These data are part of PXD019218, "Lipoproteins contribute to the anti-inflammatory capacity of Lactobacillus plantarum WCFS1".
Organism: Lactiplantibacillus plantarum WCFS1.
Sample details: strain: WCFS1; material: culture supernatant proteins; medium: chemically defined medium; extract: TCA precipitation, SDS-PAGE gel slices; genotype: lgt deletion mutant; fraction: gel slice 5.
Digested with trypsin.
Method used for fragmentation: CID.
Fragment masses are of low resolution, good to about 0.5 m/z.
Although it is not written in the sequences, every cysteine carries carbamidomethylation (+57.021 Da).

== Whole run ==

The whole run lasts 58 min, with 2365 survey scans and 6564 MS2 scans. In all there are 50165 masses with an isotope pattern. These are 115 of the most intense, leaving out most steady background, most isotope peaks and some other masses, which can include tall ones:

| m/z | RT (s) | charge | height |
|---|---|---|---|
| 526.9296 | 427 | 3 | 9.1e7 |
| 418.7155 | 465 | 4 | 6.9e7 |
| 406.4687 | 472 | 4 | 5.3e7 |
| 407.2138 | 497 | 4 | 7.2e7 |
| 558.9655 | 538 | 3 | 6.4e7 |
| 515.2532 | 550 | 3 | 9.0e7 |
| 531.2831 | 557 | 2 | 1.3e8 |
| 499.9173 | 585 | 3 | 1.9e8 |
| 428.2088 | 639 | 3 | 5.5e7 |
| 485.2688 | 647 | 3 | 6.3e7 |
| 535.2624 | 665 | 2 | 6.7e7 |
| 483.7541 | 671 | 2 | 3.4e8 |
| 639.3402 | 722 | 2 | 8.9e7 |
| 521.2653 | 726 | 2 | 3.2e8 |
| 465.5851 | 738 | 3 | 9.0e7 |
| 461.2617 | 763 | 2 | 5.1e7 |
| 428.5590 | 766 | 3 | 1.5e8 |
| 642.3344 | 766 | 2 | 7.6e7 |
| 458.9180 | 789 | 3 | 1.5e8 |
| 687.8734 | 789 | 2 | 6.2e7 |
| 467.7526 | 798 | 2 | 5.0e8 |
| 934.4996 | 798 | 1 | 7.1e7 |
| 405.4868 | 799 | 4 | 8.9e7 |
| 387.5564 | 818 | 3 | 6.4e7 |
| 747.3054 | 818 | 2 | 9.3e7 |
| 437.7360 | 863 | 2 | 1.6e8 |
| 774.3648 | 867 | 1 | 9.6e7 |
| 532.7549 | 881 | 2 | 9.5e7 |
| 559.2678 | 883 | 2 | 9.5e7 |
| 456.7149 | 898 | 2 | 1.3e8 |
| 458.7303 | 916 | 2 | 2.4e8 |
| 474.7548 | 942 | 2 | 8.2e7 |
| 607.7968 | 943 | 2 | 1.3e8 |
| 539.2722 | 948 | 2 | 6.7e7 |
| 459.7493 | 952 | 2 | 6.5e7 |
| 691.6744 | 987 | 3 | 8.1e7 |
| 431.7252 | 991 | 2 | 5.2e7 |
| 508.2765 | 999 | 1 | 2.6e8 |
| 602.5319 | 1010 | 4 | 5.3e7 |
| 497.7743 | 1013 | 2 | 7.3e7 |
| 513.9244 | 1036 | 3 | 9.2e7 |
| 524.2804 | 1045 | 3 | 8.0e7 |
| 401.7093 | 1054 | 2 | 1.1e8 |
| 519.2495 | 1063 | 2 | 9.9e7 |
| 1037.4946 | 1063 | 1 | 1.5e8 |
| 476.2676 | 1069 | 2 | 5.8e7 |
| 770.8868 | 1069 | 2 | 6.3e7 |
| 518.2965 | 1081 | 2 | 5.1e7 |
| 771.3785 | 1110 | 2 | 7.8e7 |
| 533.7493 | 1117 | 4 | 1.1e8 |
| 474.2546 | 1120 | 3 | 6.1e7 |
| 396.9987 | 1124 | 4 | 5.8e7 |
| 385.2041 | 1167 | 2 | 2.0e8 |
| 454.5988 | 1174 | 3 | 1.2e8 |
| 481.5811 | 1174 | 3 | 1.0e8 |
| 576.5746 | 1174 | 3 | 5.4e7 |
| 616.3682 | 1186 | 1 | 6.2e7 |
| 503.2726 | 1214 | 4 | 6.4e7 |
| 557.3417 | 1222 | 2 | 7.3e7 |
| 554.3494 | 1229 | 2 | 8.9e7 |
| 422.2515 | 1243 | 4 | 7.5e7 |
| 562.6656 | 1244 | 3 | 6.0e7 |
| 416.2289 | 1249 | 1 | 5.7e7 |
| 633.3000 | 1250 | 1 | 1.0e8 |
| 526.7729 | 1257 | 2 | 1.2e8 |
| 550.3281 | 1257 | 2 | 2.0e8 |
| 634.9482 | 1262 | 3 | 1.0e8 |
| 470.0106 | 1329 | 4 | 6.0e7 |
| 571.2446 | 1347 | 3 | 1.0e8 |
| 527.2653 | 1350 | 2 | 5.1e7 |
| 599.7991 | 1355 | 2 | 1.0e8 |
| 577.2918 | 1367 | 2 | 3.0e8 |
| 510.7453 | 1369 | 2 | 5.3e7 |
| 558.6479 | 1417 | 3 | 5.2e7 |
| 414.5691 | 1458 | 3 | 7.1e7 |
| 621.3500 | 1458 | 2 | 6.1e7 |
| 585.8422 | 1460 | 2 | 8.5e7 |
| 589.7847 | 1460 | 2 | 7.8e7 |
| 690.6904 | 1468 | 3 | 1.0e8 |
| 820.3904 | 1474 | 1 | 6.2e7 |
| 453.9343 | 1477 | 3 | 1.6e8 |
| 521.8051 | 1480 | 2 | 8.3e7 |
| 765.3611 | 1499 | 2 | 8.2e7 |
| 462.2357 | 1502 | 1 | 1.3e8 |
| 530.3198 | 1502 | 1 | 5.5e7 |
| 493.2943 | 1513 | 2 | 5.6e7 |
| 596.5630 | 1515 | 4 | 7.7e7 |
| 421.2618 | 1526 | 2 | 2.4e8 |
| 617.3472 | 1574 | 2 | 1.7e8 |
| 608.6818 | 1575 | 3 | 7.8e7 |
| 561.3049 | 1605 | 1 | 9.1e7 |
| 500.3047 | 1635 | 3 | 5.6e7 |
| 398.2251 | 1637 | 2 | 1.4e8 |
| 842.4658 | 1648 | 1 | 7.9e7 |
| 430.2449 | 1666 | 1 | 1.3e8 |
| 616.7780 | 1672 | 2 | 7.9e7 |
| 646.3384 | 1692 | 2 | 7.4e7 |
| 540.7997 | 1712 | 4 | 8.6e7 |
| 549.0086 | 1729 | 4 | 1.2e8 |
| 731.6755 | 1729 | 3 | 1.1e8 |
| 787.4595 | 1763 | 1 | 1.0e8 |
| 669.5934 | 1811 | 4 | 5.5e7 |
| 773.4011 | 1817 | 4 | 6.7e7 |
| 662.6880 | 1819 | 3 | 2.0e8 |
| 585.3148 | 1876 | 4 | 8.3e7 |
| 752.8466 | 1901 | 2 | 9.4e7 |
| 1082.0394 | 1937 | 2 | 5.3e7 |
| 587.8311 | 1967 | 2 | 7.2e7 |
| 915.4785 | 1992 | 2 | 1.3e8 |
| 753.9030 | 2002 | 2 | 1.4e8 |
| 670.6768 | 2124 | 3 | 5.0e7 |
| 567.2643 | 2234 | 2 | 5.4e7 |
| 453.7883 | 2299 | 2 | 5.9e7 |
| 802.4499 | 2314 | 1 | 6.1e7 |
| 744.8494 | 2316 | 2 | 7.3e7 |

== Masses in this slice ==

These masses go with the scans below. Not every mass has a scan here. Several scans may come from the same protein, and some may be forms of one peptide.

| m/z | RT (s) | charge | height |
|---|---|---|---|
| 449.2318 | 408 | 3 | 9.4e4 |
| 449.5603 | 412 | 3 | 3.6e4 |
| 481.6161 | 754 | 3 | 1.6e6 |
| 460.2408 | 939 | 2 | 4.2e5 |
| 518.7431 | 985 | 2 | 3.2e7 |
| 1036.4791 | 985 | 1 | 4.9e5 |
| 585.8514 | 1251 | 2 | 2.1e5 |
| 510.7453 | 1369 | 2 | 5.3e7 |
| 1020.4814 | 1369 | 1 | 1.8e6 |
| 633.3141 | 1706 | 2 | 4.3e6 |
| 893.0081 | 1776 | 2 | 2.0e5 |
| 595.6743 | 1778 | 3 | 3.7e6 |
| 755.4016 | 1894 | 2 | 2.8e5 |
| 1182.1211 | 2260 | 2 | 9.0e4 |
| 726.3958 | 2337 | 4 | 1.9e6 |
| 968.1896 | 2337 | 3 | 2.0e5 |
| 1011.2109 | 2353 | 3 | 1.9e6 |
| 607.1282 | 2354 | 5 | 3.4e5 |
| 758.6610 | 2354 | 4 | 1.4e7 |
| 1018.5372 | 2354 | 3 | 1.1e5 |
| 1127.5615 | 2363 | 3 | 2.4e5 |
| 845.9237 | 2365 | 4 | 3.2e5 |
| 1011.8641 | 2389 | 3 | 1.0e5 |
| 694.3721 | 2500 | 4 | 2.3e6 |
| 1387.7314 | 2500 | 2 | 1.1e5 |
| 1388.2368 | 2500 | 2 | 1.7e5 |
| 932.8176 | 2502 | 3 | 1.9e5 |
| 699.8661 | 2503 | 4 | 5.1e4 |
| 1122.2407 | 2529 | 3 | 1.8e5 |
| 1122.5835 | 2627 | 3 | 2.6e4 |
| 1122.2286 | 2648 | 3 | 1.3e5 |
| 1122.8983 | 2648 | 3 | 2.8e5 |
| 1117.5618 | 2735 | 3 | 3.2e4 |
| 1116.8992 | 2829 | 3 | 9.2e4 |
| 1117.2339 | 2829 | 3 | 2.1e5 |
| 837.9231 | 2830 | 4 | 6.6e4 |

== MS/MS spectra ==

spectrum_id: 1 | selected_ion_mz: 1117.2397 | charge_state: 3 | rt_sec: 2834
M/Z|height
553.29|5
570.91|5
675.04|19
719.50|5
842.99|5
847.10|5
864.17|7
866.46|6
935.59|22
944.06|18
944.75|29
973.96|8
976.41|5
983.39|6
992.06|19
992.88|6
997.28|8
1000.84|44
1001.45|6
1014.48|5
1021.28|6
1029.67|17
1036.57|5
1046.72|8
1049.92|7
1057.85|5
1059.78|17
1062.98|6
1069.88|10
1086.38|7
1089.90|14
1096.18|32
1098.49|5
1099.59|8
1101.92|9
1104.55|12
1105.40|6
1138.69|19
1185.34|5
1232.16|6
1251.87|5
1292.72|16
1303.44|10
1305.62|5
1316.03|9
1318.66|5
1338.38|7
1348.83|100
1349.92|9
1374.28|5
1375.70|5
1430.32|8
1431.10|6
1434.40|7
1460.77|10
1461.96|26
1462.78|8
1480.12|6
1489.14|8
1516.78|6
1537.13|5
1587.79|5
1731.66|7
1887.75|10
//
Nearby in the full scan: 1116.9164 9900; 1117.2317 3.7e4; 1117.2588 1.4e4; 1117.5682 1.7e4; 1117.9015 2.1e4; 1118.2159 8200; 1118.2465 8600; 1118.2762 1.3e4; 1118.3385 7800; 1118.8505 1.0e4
Top hit: WADMVAAEKQLMNDQGVIPIYQQASATLTR at M+1, very likely
Protein: Oligopeptide ABC transporter, substrate binding protein (oppA, F9UN51)
Assignments: 675.04: y12^2 | 719.50: y7 | 866.46: b15^2 | 935.59: b17-18^2 | 944.75: b17^2 | 992.06: b18-18^2 | 1000.84: b18^2 | 1049.92: b19^2 | 1138.69: y10 | 1316.03: b23^2 | 1338.38: y24^2 | 1348.83: y12 | 1349.92: y12 isotope | 1430.32: b26^2 | 1460.77: a13 | 1461.96: y13 | 1462.78: y13 isotope | 1489.14: y27^2 | 1587.79: b29^2 | 1887.75: b17

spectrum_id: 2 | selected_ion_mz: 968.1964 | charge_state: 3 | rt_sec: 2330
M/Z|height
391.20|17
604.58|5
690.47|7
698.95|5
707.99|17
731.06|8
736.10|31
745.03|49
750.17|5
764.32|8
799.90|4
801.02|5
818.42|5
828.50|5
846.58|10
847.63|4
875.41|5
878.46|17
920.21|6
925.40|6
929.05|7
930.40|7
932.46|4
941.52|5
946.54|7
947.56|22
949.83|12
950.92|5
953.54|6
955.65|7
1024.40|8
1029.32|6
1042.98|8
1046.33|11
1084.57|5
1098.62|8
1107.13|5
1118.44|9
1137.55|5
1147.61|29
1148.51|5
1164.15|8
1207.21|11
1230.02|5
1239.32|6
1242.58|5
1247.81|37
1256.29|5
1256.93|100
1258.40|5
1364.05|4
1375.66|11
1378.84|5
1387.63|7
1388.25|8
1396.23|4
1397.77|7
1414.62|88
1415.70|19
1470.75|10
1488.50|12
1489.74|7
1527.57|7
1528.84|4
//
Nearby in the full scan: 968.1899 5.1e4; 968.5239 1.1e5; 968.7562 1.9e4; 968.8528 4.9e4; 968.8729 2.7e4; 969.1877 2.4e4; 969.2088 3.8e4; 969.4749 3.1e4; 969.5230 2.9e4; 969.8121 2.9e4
Top hit: KATEFIQGGWEKLPGLTVTNQNVPFK, near certain
Protein: Oligopeptide ABC transporter, substrate binding protein (oppA, F9UN51)
Assignments: 391.20: y3 | 690.47: b6 | 707.99: y13^2 | 736.10: b13-18^2 | 745.03: b13^2 | 764.32: y14^2 | 818.42: b7 | 846.58: y7 | 847.63: y7 isotope | 875.41: b8 | 878.46: b16^2 | 929.05: b17^2 | 930.40: y8-17 | 932.46: b9 | 947.56: y8 | 1042.98: y19^2 | 1046.33: y9 | 1107.13: y20^2 | 1118.44: b10 | 1147.61: y10 | 1148.51: y10 isotope | 1207.21: b22^2 | 1242.58: y11-18 | 1247.81: b23-18^2 or b11 | 1256.93: b23^2 | 1375.66: b12 | 1387.63: y25^2 | 1414.62: y13 | 1415.70: y13 isotope | 1470.75: b13-18 | 1488.50: b13

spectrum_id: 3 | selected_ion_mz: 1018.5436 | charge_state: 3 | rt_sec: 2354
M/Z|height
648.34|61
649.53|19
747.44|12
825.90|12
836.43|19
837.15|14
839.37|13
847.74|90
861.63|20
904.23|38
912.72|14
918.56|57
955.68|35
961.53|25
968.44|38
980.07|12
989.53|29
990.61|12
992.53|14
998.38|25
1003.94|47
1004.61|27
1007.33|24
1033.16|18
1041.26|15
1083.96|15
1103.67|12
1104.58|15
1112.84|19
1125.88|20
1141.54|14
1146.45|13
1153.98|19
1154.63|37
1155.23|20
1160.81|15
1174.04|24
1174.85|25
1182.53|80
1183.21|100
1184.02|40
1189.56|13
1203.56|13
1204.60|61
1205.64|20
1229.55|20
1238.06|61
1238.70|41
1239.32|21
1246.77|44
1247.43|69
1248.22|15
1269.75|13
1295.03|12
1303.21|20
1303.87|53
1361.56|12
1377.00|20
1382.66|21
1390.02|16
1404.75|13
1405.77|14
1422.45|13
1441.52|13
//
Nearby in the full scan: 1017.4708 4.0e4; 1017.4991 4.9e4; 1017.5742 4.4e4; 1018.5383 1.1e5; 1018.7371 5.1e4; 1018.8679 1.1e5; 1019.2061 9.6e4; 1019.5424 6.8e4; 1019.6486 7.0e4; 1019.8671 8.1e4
Top hit: ATEFIQGGWEKLPGLTVTNQNVPFKTR and a sodium ion in place of a proton (+21.982 Da), position not fixed by the fragments, very likely
Protein: Oligopeptide ABC transporter, substrate binding protein (oppA, F9UN51)
Assignments: 648.34: y5 | 649.53: y5 isotope | 747.44: y6 or b7 | 836.43: y15^2 | 861.63: y7 | 918.56: y24^3 | 989.53: y8 | 990.61: y8 isotope | 1103.67: y9 | 1125.88: y19^2 | 1141.54: b10 | 1153.98: b21^2 or y20^2 | 1182.53: y21^2 | 1203.56: b22^2 | 1204.60: y10 | 1205.64: y10 isotope | 1246.77: y22^2 | 1269.75: b11 | 1303.21: y23^2 | 1303.87: y11 | 1377.00: y24^2 | 1382.66: b12 | 1390.02: b25^2 | 1404.75: y12 | 1405.77: y12 isotope | 1441.52: y25^2

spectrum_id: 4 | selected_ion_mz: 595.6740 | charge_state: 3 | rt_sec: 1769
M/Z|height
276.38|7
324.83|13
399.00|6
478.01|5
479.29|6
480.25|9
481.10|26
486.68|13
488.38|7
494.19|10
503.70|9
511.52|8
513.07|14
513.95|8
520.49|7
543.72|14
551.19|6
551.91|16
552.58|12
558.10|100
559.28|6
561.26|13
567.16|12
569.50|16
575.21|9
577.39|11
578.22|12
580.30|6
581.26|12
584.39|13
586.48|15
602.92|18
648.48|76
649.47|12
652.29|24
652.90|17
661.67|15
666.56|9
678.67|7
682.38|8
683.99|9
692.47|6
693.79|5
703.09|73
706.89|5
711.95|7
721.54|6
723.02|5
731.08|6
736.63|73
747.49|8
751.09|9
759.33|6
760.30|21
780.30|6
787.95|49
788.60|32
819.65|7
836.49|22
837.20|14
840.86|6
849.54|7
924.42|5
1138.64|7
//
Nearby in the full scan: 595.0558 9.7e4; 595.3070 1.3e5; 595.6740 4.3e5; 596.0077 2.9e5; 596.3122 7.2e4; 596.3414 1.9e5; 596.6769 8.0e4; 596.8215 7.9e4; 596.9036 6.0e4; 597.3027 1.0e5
Against scan 3, this peptide measures about 1268.61 Da lighter. Shared peaks include that scan's y5 and y15^2. Moved by the same mass, divided by the ion's charge: scan 3's b22^2 to 569.50 (b11^2 here).
Top hit: LPGLTVTNQNVPFKTR, near certain
Protein: Oligopeptide ABC transporter, substrate binding protein (oppA, F9UN51)
Assignments: 324.83: y5^2 or y8-18^3 | 399.00: b8^2 | 551.19: y4 | 552.58: y9^2 | 558.10: y15^3 | 569.50: b11^2 | 581.26: b6 | 602.92: y10^2 | 648.48: y5 | 649.47: y5 isotope | 652.29: y11^2 | 682.38: b7 | 703.09: y12^2 | 747.49: y6 | 759.33: y13^2 | 787.95: y14^2 | 836.49: y15^2 | 924.42: b9

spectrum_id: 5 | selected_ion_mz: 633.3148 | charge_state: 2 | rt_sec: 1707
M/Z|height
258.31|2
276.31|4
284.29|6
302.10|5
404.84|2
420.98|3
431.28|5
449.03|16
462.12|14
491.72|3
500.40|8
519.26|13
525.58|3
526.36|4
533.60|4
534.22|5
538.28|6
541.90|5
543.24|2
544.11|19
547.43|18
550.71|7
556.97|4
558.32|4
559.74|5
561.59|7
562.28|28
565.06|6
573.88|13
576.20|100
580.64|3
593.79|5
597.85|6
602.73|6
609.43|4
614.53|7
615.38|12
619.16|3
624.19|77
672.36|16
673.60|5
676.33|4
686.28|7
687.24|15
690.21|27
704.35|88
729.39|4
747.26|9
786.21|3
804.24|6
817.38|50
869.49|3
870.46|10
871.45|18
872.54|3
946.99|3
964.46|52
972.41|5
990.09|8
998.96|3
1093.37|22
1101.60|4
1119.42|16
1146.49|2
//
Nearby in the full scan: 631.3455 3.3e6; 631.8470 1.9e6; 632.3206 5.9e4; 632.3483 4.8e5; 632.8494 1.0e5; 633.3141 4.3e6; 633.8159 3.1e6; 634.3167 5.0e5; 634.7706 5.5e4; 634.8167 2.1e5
Top hit: ATEFIQGGWEK, near certain
Protein: Oligopeptide ABC transporter, substrate binding protein (oppA, F9UN51)
Assignments: 302.10: b3 | 449.03: b4 | 462.12: y3 | 519.26: y4 | 534.22: a5 | 544.11: b5-18 | 547.43: y9^2 | 558.32: y5-18 | 562.28: b5 | 576.20: y5 | 597.85: y10^2 | 624.19: prec-18^2 | 672.36: b6-18 | 686.28: y6-18 | 687.24: y6-17 | 690.21: b6 | 704.35: y6 | 729.39: b7-18 | 747.26: b7 | 786.21: b8-18 | 804.24: b8 | 817.38: y7 | 964.46: y8 | 972.41: b9-18 | 1093.37: y9 | 1119.42: b10

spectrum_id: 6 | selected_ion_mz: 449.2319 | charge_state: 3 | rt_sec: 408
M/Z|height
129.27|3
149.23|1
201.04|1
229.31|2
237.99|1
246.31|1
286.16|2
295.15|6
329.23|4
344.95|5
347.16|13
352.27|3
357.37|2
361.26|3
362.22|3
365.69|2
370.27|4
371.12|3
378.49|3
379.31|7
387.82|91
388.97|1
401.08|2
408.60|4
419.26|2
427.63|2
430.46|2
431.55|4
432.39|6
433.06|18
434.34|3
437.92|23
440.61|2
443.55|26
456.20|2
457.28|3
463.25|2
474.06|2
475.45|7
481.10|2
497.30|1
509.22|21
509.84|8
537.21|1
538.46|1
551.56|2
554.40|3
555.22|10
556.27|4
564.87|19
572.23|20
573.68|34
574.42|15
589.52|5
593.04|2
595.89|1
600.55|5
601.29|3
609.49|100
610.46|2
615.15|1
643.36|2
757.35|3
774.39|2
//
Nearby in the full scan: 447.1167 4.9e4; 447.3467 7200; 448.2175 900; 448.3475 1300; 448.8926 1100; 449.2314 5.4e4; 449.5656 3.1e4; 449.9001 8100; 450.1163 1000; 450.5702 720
Top hit: KAEGADANNKTAR, near certain
Protein: Oligopeptide ABC transporter, substrate binding protein (oppA, F9UN51)
Assignments: 347.16: y3 | 352.27: y6^2 | 387.82: y7^2 | 443.55: prec-18^3 | 475.45: y4 | 509.22: y10^2 | 555.22: b6-17 | 556.27: b6-17 isotope | 564.87: y11-18^2 | 572.23: b6 | 573.68: y11^2 | 589.52: y5 | 609.49: y12^2 | 643.36: b7 | 757.35: b8 | 774.39: y7

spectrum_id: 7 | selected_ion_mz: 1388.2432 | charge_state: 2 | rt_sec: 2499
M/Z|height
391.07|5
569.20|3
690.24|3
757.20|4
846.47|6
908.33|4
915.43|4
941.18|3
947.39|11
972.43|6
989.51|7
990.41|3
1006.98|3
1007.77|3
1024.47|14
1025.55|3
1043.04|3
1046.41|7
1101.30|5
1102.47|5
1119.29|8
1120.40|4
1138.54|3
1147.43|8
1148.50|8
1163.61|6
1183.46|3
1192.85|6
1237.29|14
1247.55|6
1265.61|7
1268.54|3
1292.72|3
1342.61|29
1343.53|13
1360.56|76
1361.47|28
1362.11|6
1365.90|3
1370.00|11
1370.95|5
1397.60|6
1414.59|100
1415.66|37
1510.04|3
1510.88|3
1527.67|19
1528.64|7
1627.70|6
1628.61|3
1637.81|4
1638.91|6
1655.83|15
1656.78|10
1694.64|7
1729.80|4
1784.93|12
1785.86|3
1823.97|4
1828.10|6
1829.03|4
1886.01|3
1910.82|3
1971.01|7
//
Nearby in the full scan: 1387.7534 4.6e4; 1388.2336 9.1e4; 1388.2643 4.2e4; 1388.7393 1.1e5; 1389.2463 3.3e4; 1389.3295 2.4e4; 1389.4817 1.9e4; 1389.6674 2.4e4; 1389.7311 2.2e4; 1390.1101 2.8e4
Top hit: ATEFIQGGWEKLPGLTVTNQNVPFK at M+1, near certain
Protein: Oligopeptide ABC transporter, substrate binding protein (oppA, F9UN51)
Assignments: 391.07: y3 | 690.24: b6 | 846.47: y7 | 947.39: y8 | 972.43: b9-18 | 1043.04: y19^2 | 1046.41: y9 | 1101.30: b10-18 | 1119.29: b10 | 1120.40: b10 isotope | 1147.43: y10 | 1148.50: y10 isotope | 1163.61: y21^2 | 1237.29: y22^2 | 1247.55: b11 | 1342.61: b12-18 | 1360.56: b12 | 1361.47: b12 isotope | 1397.60: y13-17 | 1414.59: y13 | 1415.66: y13 isotope | 1527.67: y14 | 1528.64: y14 isotope | 1627.70: b15 | 1628.61: b15 isotope | 1637.81: y15-18 | 1638.91: y15-17 | 1655.83: y15 | 1656.78: y15 isotope | 1784.93: y16 | 1785.86: y16 isotope | 1910.82: b18-18 | 1971.01: y17

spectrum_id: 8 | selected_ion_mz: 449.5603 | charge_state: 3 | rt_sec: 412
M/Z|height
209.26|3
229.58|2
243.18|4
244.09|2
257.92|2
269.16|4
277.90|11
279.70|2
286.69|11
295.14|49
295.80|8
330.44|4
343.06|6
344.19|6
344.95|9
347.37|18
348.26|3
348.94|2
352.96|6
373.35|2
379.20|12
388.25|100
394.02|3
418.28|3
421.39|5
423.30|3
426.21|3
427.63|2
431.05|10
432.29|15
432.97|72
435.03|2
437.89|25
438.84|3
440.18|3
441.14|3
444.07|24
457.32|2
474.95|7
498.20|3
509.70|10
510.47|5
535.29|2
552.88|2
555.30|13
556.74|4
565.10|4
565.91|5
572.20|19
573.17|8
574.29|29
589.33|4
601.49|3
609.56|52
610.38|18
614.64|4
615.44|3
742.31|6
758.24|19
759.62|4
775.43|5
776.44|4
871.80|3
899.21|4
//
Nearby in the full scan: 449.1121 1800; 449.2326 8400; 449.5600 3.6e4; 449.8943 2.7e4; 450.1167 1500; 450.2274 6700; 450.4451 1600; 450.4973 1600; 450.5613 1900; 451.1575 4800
Against scan 6, this peptide measures about 0.99 Da heavier. Recurring here: scan 6's b6, y3, y5, y7^2, y10^2 and y12^2.
Top hit: KAEGADAN[Deamidated]NKTAR, very likely; else KAEGADANN[Deamidated]KTAR, long shot
Localization is not certain.
Protein: Oligopeptide ABC transporter, substrate binding protein (oppA, F9UN51)
Assignments (first sequence): 286.69: b6^2 | 295.14: y5^2 | 347.37: y3 | 388.25: y7^2 | 440.18: b5-17 | 509.70: y10^2 | 572.20: b6 | 573.17: b6 isotope | 574.29: y11^2 | 589.33: y5 | 609.56: y12^2 | 758.24: b8 | 775.43: y7

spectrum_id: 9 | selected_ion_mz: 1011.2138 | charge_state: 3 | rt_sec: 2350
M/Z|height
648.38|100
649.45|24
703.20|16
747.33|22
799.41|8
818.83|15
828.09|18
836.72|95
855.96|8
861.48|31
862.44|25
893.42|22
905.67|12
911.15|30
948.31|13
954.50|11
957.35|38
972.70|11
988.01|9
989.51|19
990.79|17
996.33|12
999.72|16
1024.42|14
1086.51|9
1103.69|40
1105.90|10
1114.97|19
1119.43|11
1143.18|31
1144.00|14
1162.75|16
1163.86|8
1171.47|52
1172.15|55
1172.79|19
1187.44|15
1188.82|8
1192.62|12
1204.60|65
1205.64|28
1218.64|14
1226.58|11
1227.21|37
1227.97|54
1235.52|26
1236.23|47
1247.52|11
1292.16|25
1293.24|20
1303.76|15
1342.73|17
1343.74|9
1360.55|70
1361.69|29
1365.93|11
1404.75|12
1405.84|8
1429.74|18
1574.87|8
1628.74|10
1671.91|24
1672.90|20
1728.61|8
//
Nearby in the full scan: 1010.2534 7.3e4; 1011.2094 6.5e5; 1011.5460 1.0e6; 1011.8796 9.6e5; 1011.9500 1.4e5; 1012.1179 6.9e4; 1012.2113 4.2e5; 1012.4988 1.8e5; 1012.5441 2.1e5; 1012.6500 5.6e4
Against scan 3, the neutral mass is about 21.99 Da lighter. The peaks in common include that scan's y5, y7, y8, y9, y10, y11, y12 and y15^2. Shifted by that mass, divided by the ion's charge: scan 3's b10 to 1119.43, b11 to 1247.52, b12 to 1360.55, b22^2 to 1192.62, y19^2 to 1114.97.
Top hit: ATEFIQGGWEKLPGLTVTNQNVPFKTR, near certain
Protein: Oligopeptide ABC transporter, substrate binding protein (oppA, F9UN51)
Assignments: 648.38: y5 | 649.45: y5 isotope | 747.33: b7 | 836.72: y15^2 | 861.48: y7 | 893.42: y16^2 | 905.67: b17-18^2 | 911.15: y24^3 | 957.35: y17^2 | 989.51: y8 | 1086.51: y9-17 or b20^2 | 1103.69: y9 | 1114.97: y19^2 | 1119.43: b10 | 1143.18: b21^2 or y20^2 | 1162.75: y21-18^2 | 1171.47: y21^2 | 1192.62: b22^2 | 1204.60: y10 | 1205.64: y10 isotope | 1235.52: y22^2 | 1247.52: b11 | 1292.16: y23^2 | 1303.76: y11 | 1342.73: b12-18 | 1343.74: b12-18 isotope | 1360.55: b12 | 1361.69: b12 isotope | 1365.93: y24^2 | 1404.75: y12 | 1405.84: y12 isotope | 1429.74: b26^2 or a13 | 1574.87: y14 | 1671.91: y15 | 1672.90: y15 isotope

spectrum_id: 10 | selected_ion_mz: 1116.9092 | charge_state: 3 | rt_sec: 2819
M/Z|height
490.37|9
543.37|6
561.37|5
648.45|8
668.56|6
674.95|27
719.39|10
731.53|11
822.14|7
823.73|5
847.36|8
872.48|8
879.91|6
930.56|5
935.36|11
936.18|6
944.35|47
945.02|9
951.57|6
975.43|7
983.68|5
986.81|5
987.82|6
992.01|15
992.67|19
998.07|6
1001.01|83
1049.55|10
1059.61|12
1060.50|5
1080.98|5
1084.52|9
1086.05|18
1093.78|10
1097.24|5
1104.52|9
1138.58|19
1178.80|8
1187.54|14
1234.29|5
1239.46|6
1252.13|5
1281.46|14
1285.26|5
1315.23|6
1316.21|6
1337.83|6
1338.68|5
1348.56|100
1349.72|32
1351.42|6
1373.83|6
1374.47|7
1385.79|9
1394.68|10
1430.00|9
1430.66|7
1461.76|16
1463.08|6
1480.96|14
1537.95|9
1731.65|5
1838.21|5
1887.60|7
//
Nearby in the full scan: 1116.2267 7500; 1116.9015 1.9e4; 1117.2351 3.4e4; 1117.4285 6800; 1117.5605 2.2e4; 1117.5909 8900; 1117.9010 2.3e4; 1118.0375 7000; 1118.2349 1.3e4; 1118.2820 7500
Top hit: WADMVAAEKQLMNDQGVIPIYQQASATLTR, near certain
Protein: Oligopeptide ABC transporter, substrate binding protein (oppA, F9UN51)
Assignments: 490.37: y4 | 543.37: y5-18 | 561.37: y5 | 648.45: y6 | 674.95: y12^2 | 719.39: y7 | 731.53: y13^2 | 847.36: y8 | 935.36: b17-18^2 | 944.35: b17^2 | 975.43: y9 | 992.01: b18-18^2 | 1001.01: b18^2 | 1049.55: b19^2 | 1138.58: y10 | 1178.80: b21-18^2 | 1187.54: b21^2 | 1348.56: y12 | 1349.72: y12 isotope | 1351.42: b24^2 | 1373.83: y25^2 | 1385.79: b25-18^2 | 1394.68: b25^2 | 1430.00: b26^2 | 1461.76: y13 | 1480.96: b27^2 | 1731.65: b15

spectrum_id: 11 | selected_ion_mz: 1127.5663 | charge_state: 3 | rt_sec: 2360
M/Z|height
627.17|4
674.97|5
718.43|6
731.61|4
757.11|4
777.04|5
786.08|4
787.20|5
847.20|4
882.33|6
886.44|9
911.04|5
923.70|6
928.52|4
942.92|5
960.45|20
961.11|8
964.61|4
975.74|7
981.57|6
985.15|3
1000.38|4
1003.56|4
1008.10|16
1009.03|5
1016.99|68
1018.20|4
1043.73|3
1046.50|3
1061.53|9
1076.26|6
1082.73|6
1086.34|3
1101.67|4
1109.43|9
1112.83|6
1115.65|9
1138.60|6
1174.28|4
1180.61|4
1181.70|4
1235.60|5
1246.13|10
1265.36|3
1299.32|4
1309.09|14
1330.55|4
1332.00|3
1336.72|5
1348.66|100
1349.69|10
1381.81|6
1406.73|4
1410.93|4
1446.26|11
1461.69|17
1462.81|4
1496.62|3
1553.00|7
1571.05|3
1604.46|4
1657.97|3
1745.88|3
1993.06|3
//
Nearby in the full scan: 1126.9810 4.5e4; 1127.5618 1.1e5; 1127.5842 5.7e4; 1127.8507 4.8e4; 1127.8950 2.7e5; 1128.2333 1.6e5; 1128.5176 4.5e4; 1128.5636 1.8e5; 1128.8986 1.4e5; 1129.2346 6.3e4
Relative to scan 10, the neutral mass is about 31.97 Da heavier. The peaks in common include scan 10's y10, y12, y12^2, y13 and y13^2. Moved by the same mass, divided by the ion's charge: that scan's b17^2 to 960.45, b18^2 to 1016.99, b25^2 to 1410.93, b26^2 to 1446.26.
Top hit: WADM[Oxidation]VAAEKQLM[Oxidation]NDQGVIPIYQQASATLTR, near certain
Protein: Oligopeptide ABC transporter, substrate binding protein (oppA, F9UN51)
Assignments: 674.97: y12^2 | 731.61: y13^2 | 882.33: b15^2 | 911.04: b16^2 | 960.45: b17^2 | 1000.38: b9-18 | 1008.10: b18-18^2 | 1016.99: b18^2 | 1061.53: y19^2 | 1109.43: y20-18^2 or y20-17^2 | 1138.60: y10 | 1246.13: y22^2 | 1348.66: y12 | 1349.69: y12 isotope | 1381.81: y25^2 | 1406.73: b12 | 1410.93: b25^2 | 1446.26: b26^2 | 1461.69: y13 | 1462.81: y13 isotope | 1745.88: y16

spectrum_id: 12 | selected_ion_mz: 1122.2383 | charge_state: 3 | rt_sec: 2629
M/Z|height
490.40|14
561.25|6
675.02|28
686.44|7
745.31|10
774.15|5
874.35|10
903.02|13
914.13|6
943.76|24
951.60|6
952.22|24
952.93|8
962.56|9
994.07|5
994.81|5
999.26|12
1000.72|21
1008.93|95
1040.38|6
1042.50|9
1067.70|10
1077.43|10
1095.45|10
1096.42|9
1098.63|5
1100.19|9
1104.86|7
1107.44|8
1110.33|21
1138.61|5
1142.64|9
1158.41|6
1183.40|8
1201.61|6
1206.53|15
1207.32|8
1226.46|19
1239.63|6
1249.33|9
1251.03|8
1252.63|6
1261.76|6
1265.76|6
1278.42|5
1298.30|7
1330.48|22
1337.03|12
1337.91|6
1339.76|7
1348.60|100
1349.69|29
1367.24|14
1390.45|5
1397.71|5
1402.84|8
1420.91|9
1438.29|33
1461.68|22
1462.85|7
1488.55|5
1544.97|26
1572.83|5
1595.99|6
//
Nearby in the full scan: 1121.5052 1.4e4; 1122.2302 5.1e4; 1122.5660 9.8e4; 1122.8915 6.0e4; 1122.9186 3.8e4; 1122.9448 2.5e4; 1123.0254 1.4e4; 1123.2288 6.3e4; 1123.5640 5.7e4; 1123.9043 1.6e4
Relative to scan 11, the neutral mass is about 15.98 Da lighter. Shared peaks include scan 11's y10, y12, y12^2 and y13. Moved by the same mass, divided by the ion's charge: that scan's b12 to 1390.45, b16^2 to 903.02, b17^2 to 952.22, b18^2 to 1008.93, b25^2 to 1402.84.
Top hit: WADMVAAEKQLM[Oxidation]NDQGVIPIYQQASATLTR, toss-up; else WADM[Oxidation]VAAEKQLMNDQGVIPIYQQASATLTR, long shot
Localization is not certain.
Protein: Oligopeptide ABC transporter, substrate binding protein (oppA, F9UN51)
Assignments (first sequence): 490.40: y4 | 561.25: y5 | 675.02: y12^2 | 745.31: b7 | 874.35: b8 or b15^2 | 903.02: b16^2 | 952.22: b17^2 | 1008.93: b18^2 | 1138.61: y10 | 1226.46: b11-17 | 1348.60: y12 | 1349.69: y12 isotope | 1390.45: b12 | 1402.84: b25^2 | 1438.29: b26^2 | 1461.68: y13 | 1462.85: y13 isotope | 1595.99: b29^2

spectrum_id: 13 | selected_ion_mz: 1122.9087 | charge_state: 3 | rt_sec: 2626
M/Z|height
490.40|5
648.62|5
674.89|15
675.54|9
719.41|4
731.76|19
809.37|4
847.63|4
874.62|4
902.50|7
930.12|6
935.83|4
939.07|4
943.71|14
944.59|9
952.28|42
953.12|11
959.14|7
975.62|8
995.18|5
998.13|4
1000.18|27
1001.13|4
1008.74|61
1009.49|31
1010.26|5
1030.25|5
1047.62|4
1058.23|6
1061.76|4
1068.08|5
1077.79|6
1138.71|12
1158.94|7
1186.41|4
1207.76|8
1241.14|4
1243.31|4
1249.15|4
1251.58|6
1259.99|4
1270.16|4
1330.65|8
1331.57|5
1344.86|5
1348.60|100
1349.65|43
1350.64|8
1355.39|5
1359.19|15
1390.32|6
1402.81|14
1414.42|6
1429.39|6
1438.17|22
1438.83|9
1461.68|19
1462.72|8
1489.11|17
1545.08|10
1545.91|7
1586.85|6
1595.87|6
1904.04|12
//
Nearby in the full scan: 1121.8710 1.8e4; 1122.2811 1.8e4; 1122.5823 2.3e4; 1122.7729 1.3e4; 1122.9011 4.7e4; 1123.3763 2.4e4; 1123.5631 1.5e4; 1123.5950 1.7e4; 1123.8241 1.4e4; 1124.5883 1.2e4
Top hit: WADMVAAEKQLM[Oxidation]NDQGVIPIYQQASATLTR at M+2, toss-up; else WADM[Oxidation]VAAEKQLMNDQGVIPIYQQASATLTR at M+2, toss-up
Localization is not certain.
Protein: Oligopeptide ABC transporter, substrate binding protein (oppA, F9UN51)
Assignments (first sequence): 490.40: y4 | 648.62: y6 | 674.89: y12^2 | 719.41: y7 | 731.76: y13^2 | 847.63: y8 | 943.71: b17-18^2 | 952.28: b17^2 | 975.62: y9 | 1000.18: b18-18^2 | 1008.74: b18^2 | 1061.76: y19^2 | 1138.71: y10 | 1259.99: b22^2 | 1348.60: y12 | 1349.65: y12 isotope | 1359.19: b24^2 | 1402.81: b25^2 | 1429.39: b26-18^2 | 1438.17: b26^2 | 1461.68: y13 | 1462.72: y13 isotope | 1489.11: b27^2 | 1586.85: b29-18^2 | 1595.87: b29^2 | 1904.04: b17

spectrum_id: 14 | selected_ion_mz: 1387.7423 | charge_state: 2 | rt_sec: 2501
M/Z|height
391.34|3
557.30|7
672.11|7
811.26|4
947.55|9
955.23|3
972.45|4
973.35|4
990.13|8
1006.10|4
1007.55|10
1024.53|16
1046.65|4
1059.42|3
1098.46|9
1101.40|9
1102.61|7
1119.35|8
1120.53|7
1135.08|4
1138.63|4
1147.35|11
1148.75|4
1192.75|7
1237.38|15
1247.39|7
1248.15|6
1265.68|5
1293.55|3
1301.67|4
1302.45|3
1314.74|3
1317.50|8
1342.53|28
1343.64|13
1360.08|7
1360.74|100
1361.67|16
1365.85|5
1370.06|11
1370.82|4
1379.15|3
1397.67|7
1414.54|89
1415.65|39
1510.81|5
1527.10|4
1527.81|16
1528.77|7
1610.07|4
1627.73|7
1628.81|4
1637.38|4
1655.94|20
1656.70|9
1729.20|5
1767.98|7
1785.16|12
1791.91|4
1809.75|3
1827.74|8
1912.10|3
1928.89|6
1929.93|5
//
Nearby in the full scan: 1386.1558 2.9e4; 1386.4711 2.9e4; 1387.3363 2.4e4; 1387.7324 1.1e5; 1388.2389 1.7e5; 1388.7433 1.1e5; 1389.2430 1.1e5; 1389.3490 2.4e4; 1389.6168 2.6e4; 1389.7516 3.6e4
Relative to scan 2, the neutral mass is about 128.10 Da lighter. The peaks in common include scan 2's y8, y10 and y13. Shifted by that mass: that scan's b10 to 990.13 (b9 here), b12 to 1247.39 (b11 here), b13 to 1360.74 (b12 here).
Top hit: ATEFIQGGWEKLPGLTVTNQNVPFK, near certain
Protein: Oligopeptide ABC transporter, substrate binding protein (oppA, F9UN51)
Assignments: 672.11: b6-18 | 947.55: y8 | 972.45: b9-18 | 973.35: b9-17 | 990.13: b9 | 1101.40: b10-18 | 1119.35: b10 | 1120.53: b10 isotope | 1147.35: y10 | 1237.38: y22^2 | 1247.39: b11 | 1301.67: y23^2 | 1317.50: y12 | 1342.53: b12-18 | 1343.64: b12-18 isotope | 1360.74: b12 | 1361.67: b12 isotope | 1397.67: y13-17 | 1414.54: y13 | 1415.65: y13 isotope | 1527.81: y14 | 1528.77: y14 isotope | 1627.73: b15 | 1628.81: b15 isotope | 1655.94: y15 | 1809.75: b17-18 | 1827.74: b17 | 1928.89: b18 | 1929.93: b18 isotope

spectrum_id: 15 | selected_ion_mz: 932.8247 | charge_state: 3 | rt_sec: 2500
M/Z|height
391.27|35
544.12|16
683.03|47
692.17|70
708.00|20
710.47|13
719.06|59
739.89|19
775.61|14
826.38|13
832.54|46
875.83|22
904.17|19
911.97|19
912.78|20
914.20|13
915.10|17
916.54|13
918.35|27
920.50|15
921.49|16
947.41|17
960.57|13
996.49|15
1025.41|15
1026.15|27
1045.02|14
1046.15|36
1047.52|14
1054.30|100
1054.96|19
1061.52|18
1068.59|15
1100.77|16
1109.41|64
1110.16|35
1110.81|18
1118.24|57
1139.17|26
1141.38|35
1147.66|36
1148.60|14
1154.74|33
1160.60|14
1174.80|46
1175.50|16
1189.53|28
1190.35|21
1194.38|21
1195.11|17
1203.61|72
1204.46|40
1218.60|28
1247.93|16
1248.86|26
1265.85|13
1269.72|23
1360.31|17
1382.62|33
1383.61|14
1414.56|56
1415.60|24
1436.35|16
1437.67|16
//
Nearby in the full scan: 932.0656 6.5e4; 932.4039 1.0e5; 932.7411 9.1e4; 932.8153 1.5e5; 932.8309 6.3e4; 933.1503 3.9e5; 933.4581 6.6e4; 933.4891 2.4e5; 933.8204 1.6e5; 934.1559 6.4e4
Compared with scan 14, this peptide measures about 21.98 Da heavier. Shared peaks include that scan's y8, y10 and y13. Shifted by that mass: that scan's b10 to 1141.38, b11 to 1269.72, b12 to 1382.62.
Top hit: ATEFIQGGWEKLPGLTVTNQNVPFK with a sodium ion in place of a proton (+21.982 Da); the site is not settled, very likely
Protein: Oligopeptide ABC transporter, substrate binding protein (oppA, F9UN51)
Assignments: 391.27: y3 | 544.12: b5-18 | 692.17: b12^2 | 708.00: y13^2 | 832.54: y22^3 | 904.17: y16^2 | 916.54: b17-18^2 | 947.41: y8 | 1025.41: y18^2 | 1054.30: y19^2 | 1118.24: y20^2 | 1141.38: b10 | 1147.66: y10 | 1148.60: y10 isotope | 1174.80: y21^2 | 1203.61: b22^2 | 1269.72: b11 | 1382.62: b12 | 1383.61: b12 isotope | 1414.56: y13 | 1415.60: y13 isotope

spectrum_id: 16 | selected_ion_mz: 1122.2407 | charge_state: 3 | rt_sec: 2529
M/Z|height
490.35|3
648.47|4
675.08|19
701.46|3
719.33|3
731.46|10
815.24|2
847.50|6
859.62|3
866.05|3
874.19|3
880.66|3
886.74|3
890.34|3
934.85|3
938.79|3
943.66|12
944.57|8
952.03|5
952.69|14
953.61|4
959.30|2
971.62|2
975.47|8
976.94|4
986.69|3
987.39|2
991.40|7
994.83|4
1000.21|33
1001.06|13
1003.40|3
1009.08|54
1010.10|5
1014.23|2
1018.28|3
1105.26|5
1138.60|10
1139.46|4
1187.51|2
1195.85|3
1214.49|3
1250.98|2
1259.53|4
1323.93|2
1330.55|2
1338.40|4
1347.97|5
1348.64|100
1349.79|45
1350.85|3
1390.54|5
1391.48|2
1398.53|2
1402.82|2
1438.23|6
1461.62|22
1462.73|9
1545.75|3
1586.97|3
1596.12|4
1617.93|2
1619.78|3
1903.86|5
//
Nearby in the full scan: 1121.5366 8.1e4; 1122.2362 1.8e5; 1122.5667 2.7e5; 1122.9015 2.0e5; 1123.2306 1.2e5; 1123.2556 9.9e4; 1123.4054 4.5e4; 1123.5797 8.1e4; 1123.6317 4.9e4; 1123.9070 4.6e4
Against scan 11, the neutral mass is about 15.98 Da lighter. The peaks in common include that scan's y10, y12, y12^2, y13 and y13^2. Shifted by that mass, divided by the ion's charge: scan 11's b12 to 1390.54, b17^2 to 952.69, b18^2 to 1009.08, b25^2 to 1402.82, b26^2 to 1438.23.
Top hit: WADM[Oxidation]VAAEKQLMNDQGVIPIYQQASATLTR, near certain
Protein: Oligopeptide ABC transporter, substrate binding protein (oppA, F9UN51)
Assignments: 490.35: y4 | 648.47: y6 | 675.08: y12^2 | 719.33: y7 | 731.46: y13^2 | 847.50: y8 | 890.34: b8 | 943.66: b17-18^2 or y26-17^3 | 952.69: b17^2 | 975.47: y9 | 1000.21: b18-18^2 | 1009.08: b18^2 | 1018.28: b9 | 1138.60: y10 | 1139.46: y10 isotope | 1338.40: y24^2 | 1348.64: y12 | 1349.79: y12 isotope | 1390.54: b12 | 1391.48: b12 isotope | 1402.82: b25^2 | 1438.23: b26^2 | 1461.62: y13 | 1462.73: y13 isotope | 1617.93: y15 | 1619.78: b14 | 1903.86: b17

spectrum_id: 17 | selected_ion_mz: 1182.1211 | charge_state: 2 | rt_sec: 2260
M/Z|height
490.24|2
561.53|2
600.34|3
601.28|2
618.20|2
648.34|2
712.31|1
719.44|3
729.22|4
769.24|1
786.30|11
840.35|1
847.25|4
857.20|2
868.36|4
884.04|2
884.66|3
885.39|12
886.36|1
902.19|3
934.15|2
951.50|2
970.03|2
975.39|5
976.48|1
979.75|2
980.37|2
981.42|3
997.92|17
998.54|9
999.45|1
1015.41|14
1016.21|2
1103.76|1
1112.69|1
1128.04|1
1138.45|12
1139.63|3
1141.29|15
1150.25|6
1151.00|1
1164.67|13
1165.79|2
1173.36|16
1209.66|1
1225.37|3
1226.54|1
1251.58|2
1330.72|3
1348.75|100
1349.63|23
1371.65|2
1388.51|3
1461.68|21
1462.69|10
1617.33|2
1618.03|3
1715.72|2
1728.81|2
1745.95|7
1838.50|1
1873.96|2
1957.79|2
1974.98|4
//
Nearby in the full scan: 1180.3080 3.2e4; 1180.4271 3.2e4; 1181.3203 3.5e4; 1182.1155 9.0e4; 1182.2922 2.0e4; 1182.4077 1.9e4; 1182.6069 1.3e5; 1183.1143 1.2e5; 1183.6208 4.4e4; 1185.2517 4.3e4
Compared with scan 16, this peptide measures about 1001.47 Da lighter. Shared peaks include scan 16's y4, y7, y8, y9, y10, y12, y13 and y15. Shifted by that mass: scan 16's b14 to 618.20 (b5 here), b17 to 902.19 (b8 here).
Top hit: QLM[Oxidation]NDQGVIPIYQQASATLTR, very likely
Protein: Oligopeptide ABC transporter, substrate binding protein (oppA, F9UN51)
Assignments: 490.24: y4 | 600.34: b5-18 | 618.20: b5 | 719.44: y7 | 729.22: b6-17 | 786.30: b7-17 | 847.25: y8 | 885.39: b8-17 | 886.36: b8-17 isotope | 902.19: b8 | 975.39: y9 | 976.48: y9 isotope | 998.54: b9-17 | 999.45: b9-17 isotope | 1015.41: b9 | 1016.21: b9 isotope | 1138.45: y10 | 1139.63: y10 isotope | 1225.37: b11 | 1226.54: b11 isotope | 1330.72: y12-18 | 1348.75: y12 | 1349.63: y12 isotope | 1371.65: b12-17 | 1388.51: b12 | 1461.68: y13 | 1462.69: y13 isotope | 1618.03: y15 | 1715.72: b15 | 1728.81: y16-17 | 1745.95: y16

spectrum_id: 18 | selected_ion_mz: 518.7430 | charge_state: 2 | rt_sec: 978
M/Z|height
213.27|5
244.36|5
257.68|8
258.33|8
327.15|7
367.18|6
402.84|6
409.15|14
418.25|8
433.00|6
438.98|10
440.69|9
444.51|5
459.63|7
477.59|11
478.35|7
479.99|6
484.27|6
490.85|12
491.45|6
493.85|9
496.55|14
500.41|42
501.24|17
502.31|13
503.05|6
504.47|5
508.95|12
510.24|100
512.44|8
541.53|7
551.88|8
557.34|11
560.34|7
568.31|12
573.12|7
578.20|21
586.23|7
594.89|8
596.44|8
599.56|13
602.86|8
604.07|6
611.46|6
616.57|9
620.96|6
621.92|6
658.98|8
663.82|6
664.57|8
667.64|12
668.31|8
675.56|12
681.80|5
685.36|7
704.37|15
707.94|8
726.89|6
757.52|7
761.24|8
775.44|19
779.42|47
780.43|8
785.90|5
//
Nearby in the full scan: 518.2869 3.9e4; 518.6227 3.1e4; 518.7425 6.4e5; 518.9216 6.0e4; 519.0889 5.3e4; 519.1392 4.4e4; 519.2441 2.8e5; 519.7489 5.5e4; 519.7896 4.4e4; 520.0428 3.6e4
Top hit: WADM[Oxidation]VAAEK, very likely
Protein: Oligopeptide ABC transporter, substrate binding protein (oppA, F9UN51)
Assignments: 418.25: y4 | 500.41: y5-17 | 501.24: y5-17 isotope | 664.57: y6 | 761.24: b7 | 779.42: y7 | 780.43: y7 isotope

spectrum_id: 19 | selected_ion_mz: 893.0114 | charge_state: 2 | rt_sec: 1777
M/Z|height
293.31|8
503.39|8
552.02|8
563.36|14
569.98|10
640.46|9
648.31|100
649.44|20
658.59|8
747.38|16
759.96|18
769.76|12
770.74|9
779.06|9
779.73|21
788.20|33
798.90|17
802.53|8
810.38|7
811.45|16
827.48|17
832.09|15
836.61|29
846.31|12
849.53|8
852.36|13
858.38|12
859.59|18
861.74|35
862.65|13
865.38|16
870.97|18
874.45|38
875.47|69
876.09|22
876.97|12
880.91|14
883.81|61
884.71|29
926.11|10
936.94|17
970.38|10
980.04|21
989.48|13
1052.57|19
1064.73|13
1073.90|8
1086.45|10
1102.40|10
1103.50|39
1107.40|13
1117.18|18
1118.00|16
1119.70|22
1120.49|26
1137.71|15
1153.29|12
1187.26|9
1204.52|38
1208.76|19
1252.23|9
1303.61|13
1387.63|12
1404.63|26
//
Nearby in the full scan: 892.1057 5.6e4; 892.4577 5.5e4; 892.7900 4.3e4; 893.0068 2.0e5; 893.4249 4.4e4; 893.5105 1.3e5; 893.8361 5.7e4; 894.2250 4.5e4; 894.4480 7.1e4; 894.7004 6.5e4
Same neutral mass as scan 4, at another charge and at about the same time. The peaks in common include scan 4's y5, y6, y14^2 and y15^2.
Top hit: LPGLTVTNQNVPFKTR, near certain
Protein: Oligopeptide ABC transporter, substrate binding protein (oppA, F9UN51)
Assignments: 552.02: y9^2 | 563.36: b6-18 | 648.31: y5 | 649.44: y5 isotope | 747.38: y6 | 788.20: y14^2 | 836.61: y15^2 | 883.81: prec-18^2 | 989.48: y8 | 1086.45: y9-17 | 1103.50: y9 | 1120.49: b11-17 | 1204.52: y10 | 1303.61: y11 | 1387.63: y12-17 | 1404.63: y12

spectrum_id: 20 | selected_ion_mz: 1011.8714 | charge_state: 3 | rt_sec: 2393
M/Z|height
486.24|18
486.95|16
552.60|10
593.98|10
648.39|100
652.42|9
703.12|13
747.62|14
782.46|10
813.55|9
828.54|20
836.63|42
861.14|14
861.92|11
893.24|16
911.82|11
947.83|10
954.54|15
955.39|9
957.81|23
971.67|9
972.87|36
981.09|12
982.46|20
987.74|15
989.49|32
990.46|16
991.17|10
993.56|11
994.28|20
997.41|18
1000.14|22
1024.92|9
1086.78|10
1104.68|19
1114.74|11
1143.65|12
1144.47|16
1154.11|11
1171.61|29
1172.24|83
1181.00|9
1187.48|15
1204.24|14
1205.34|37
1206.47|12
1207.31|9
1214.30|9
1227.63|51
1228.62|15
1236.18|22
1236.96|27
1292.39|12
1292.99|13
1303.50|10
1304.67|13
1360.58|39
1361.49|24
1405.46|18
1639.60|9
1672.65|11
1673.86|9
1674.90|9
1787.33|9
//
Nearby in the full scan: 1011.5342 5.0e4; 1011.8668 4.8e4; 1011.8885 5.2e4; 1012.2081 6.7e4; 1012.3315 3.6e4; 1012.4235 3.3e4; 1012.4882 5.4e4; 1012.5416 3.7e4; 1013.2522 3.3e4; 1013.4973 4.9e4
Top hit: ATEFIQGGWEKLPGLTVTN[Deamidated]QNVPFKTR at M+1, very likely
Protein: Oligopeptide ABC transporter, substrate binding protein (oppA, F9UN51)
Assignments: 648.39: y5 | 836.63: y15^2 | 957.81: y17^2 | 989.49: y8 | 1086.78: b20^2 | 1104.68: y9 | 1143.65: b21^2 or y20^2 | 1172.24: y21^2 | 1187.48: y10-18 | 1205.34: y10 | 1206.47: y10 isotope | 1227.63: y22-17^2 or y22-18^2 | 1236.18: y22^2 | 1292.99: y23^2 | 1304.67: y11 | 1360.58: b12 | 1361.49: b12 isotope | 1405.46: y12 | 1672.65: y15

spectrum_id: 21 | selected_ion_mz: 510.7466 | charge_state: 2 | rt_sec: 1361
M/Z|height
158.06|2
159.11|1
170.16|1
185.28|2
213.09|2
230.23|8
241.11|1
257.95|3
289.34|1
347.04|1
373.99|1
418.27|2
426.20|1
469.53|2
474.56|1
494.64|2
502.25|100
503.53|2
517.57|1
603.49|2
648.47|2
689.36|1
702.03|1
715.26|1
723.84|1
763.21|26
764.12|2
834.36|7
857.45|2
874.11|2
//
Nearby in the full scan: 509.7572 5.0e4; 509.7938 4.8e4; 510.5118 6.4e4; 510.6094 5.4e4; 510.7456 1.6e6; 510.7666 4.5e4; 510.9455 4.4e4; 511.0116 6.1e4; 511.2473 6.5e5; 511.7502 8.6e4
Relative to scan 18, this peptide measures about 15.99 Da lighter. Recurring here: scan 18's y4. Moved by the same mass: that scan's y6 to 648.47, y7 to 763.21.
Top hit: WADMVAAEK, near certain
Protein: Oligopeptide ABC transporter, substrate binding protein (oppA, F9UN51)
Assignments: 230.23: a2 | 257.95: b2 | 418.27: y4 | 648.47: y6 | 763.21: y7 | 764.12: y7 isotope | 834.36: y8

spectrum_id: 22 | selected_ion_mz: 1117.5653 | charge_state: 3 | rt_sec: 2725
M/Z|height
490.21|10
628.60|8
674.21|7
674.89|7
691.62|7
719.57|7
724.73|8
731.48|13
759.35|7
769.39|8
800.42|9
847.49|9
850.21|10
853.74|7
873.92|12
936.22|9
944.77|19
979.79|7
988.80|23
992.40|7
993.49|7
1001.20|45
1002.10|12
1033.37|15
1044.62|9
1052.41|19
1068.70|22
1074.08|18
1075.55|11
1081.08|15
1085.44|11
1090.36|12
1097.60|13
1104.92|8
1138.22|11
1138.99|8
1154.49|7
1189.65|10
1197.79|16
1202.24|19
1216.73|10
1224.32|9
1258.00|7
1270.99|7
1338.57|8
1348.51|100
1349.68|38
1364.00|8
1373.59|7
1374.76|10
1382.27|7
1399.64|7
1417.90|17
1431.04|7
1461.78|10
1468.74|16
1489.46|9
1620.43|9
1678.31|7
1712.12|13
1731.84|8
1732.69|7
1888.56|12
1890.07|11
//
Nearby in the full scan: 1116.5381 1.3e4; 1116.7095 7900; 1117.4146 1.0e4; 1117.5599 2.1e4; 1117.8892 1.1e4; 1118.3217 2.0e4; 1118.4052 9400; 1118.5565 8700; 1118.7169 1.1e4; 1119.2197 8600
Top hit: WADMVAAEKQLMN[Deamidated]DQGVIPIYQQASATLTR at M+1, toss-up; else WADMVAAEKQLMNDQ[Deamidated]GVIPIYQQASATLTR at M+1, long shot
Protein: Oligopeptide ABC transporter, substrate binding protein (oppA, F9UN51)
Assignments (first sequence): 490.21: y4 | 674.21: b6 | 674.89: y12^2 | 873.92: b8 or y16^2 | 936.22: b17-17^2 or b17-18^2 | 944.77: b17^2 | 988.80: y18^2 | 992.40: b18-18^2 | 1001.20: b18^2 | 1138.22: y10 | 1338.57: y24^2 | 1348.51: y12 | 1349.68: y12 isotope | 1489.46: b13 | 1888.56: b17

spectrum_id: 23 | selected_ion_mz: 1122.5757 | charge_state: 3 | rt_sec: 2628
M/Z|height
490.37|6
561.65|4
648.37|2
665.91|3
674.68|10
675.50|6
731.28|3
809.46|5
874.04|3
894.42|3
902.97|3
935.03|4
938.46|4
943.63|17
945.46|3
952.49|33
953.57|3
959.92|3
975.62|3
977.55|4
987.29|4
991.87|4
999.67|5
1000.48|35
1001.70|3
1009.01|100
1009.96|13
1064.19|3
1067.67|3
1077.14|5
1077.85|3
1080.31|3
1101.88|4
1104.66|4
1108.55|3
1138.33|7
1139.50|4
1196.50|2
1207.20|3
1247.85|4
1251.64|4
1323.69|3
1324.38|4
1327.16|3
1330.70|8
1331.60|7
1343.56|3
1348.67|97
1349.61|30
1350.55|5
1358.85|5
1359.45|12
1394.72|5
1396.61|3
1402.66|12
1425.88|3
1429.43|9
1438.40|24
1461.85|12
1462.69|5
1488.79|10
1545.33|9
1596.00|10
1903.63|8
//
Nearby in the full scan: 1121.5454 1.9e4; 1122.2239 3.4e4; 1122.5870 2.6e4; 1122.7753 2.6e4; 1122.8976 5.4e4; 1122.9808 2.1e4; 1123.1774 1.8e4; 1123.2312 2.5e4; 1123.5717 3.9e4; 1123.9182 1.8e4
Top hit: WADM[Oxidation]VAAEKQLMNDQGVIPIYQQASATLTR at M+1, likely; else WADMVAAEKQLM[Oxidation]NDQGVIPIYQQASATLTR at M+1, long shot
Localization is not certain.
Protein: Oligopeptide ABC transporter, substrate binding protein (oppA, F9UN51)
Assignments (first sequence): 490.37: y4 | 648.37: y6 | 674.68: y12^2 | 809.46: y15^2 | 902.97: b16^2 | 952.49: b17^2 | 975.62: y9 | 1009.01: b18^2 | 1251.64: y11 | 1323.69: b23^2 | 1330.70: y12-18 | 1348.67: y12 | 1349.61: y12 isotope | 1359.45: b24^2 | 1402.66: b25^2 | 1429.43: b26-18^2 | 1438.40: b26^2 | 1461.85: y13 | 1462.69: y13 isotope | 1488.79: b27^2 | 1545.33: b28^2 or y28-18^2 | 1596.00: b29^2 | 1903.63: b17

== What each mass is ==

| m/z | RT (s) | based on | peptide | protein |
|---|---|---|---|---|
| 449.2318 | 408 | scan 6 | KAEGADANNKTAR | oppA |
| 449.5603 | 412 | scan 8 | KAEGADAN[Deamidated]NKTAR (site uncertain) | oppA |
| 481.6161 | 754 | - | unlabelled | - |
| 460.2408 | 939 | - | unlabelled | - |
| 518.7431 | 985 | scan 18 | WADM[Oxidation]VAAEK | oppA |
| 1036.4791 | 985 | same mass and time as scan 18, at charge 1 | WADM[Oxidation]VAAEK | oppA |
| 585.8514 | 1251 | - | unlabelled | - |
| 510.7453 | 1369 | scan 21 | WADMVAAEK | oppA |
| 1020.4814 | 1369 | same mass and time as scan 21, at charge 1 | WADMVAAEK | oppA |
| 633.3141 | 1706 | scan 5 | ATEFIQGGWEK | oppA |
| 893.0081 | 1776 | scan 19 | LPGLTVTNQNVPFKTR | oppA |
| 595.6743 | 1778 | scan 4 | LPGLTVTNQNVPFKTR | oppA |
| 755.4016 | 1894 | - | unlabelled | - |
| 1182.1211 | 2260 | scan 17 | QLM[Oxidation]NDQGVIPIYQQASATLTR | oppA |
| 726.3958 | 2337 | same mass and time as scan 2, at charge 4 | KATEFIQGGWEKLPGLTVTNQNVPFK | oppA |
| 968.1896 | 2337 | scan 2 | KATEFIQGGWEKLPGLTVTNQNVPFK | oppA |
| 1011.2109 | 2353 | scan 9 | ATEFIQGGWEKLPGLTVTNQNVPFKTR | oppA |
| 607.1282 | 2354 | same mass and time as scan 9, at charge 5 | ATEFIQGGWEKLPGLTVTNQNVPFKTR | oppA |
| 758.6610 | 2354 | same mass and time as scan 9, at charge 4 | ATEFIQGGWEKLPGLTVTNQNVPFKTR | oppA |
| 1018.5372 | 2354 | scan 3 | ATEFIQGGWEKLPGLTVTNQNVPFKTR and a sodium ion in place of a proton (+21.982 Da), position not fixed by the fragments | oppA |
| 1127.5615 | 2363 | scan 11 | WADM[Oxidation]VAAEKQLM[Oxidation]NDQGVIPIYQQASATLTR | oppA |
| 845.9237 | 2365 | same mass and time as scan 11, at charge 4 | WADM[Oxidation]VAAEKQLM[Oxidation]NDQGVIPIYQQASATLTR | oppA |
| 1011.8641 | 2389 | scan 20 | ATEFIQGGWEKLPGLTVTN[Deamidated]QNVPFKTR at M+1 | oppA |
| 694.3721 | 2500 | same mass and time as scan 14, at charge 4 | ATEFIQGGWEKLPGLTVTNQNVPFK | oppA |
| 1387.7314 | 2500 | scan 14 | ATEFIQGGWEKLPGLTVTNQNVPFK | oppA |
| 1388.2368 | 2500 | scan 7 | ATEFIQGGWEKLPGLTVTNQNVPFK at M+1 | oppA |
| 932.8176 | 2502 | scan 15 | ATEFIQGGWEKLPGLTVTNQNVPFK plus a sodium ion in place of a proton (+21.982 Da), site not determined | oppA |
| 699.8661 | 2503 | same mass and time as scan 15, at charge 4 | ATEFIQGGWEKLPGLTVTNQNVPFK plus a sodium ion in place of a proton (+21.982 Da), site not determined | oppA |
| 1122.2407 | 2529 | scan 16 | WADM[Oxidation]VAAEKQLMNDQGVIPIYQQASATLTR | oppA |
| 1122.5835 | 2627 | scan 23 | WADM[Oxidation]VAAEKQLMNDQGVIPIYQQASATLTR at M+1 (site uncertain) | oppA |
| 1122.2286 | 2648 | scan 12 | WADMVAAEKQLM[Oxidation]NDQGVIPIYQQASATLTR (site uncertain) | oppA |
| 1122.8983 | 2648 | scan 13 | WADMVAAEKQLM[Oxidation]NDQGVIPIYQQASATLTR at M+2 (site uncertain) | oppA |
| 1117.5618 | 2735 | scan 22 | WADMVAAEKQLMN[Deamidated]DQGVIPIYQQASATLTR at M+1 (uncertain) | oppA |
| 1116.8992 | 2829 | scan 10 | WADMVAAEKQLMNDQGVIPIYQQASATLTR | oppA |
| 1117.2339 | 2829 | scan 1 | WADMVAAEKQLMNDQGVIPIYQQASATLTR at M+1 | oppA |
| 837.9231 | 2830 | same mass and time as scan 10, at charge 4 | WADMVAAEKQLMNDQGVIPIYQQASATLTR | oppA |

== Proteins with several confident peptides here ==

- Scans 1, 2, 3, 4, 5, 6, 7, 8, 9, 10, 11, 12, 13, 14, 15, 16, 17, 18, 19, 20, 21, 22 and 23: 9 peptides of Oligopeptide ABC transporter, substrate binding protein (oppA, F9UN51). These scans cover residues 403-430 and 482-524 of its 547 residues.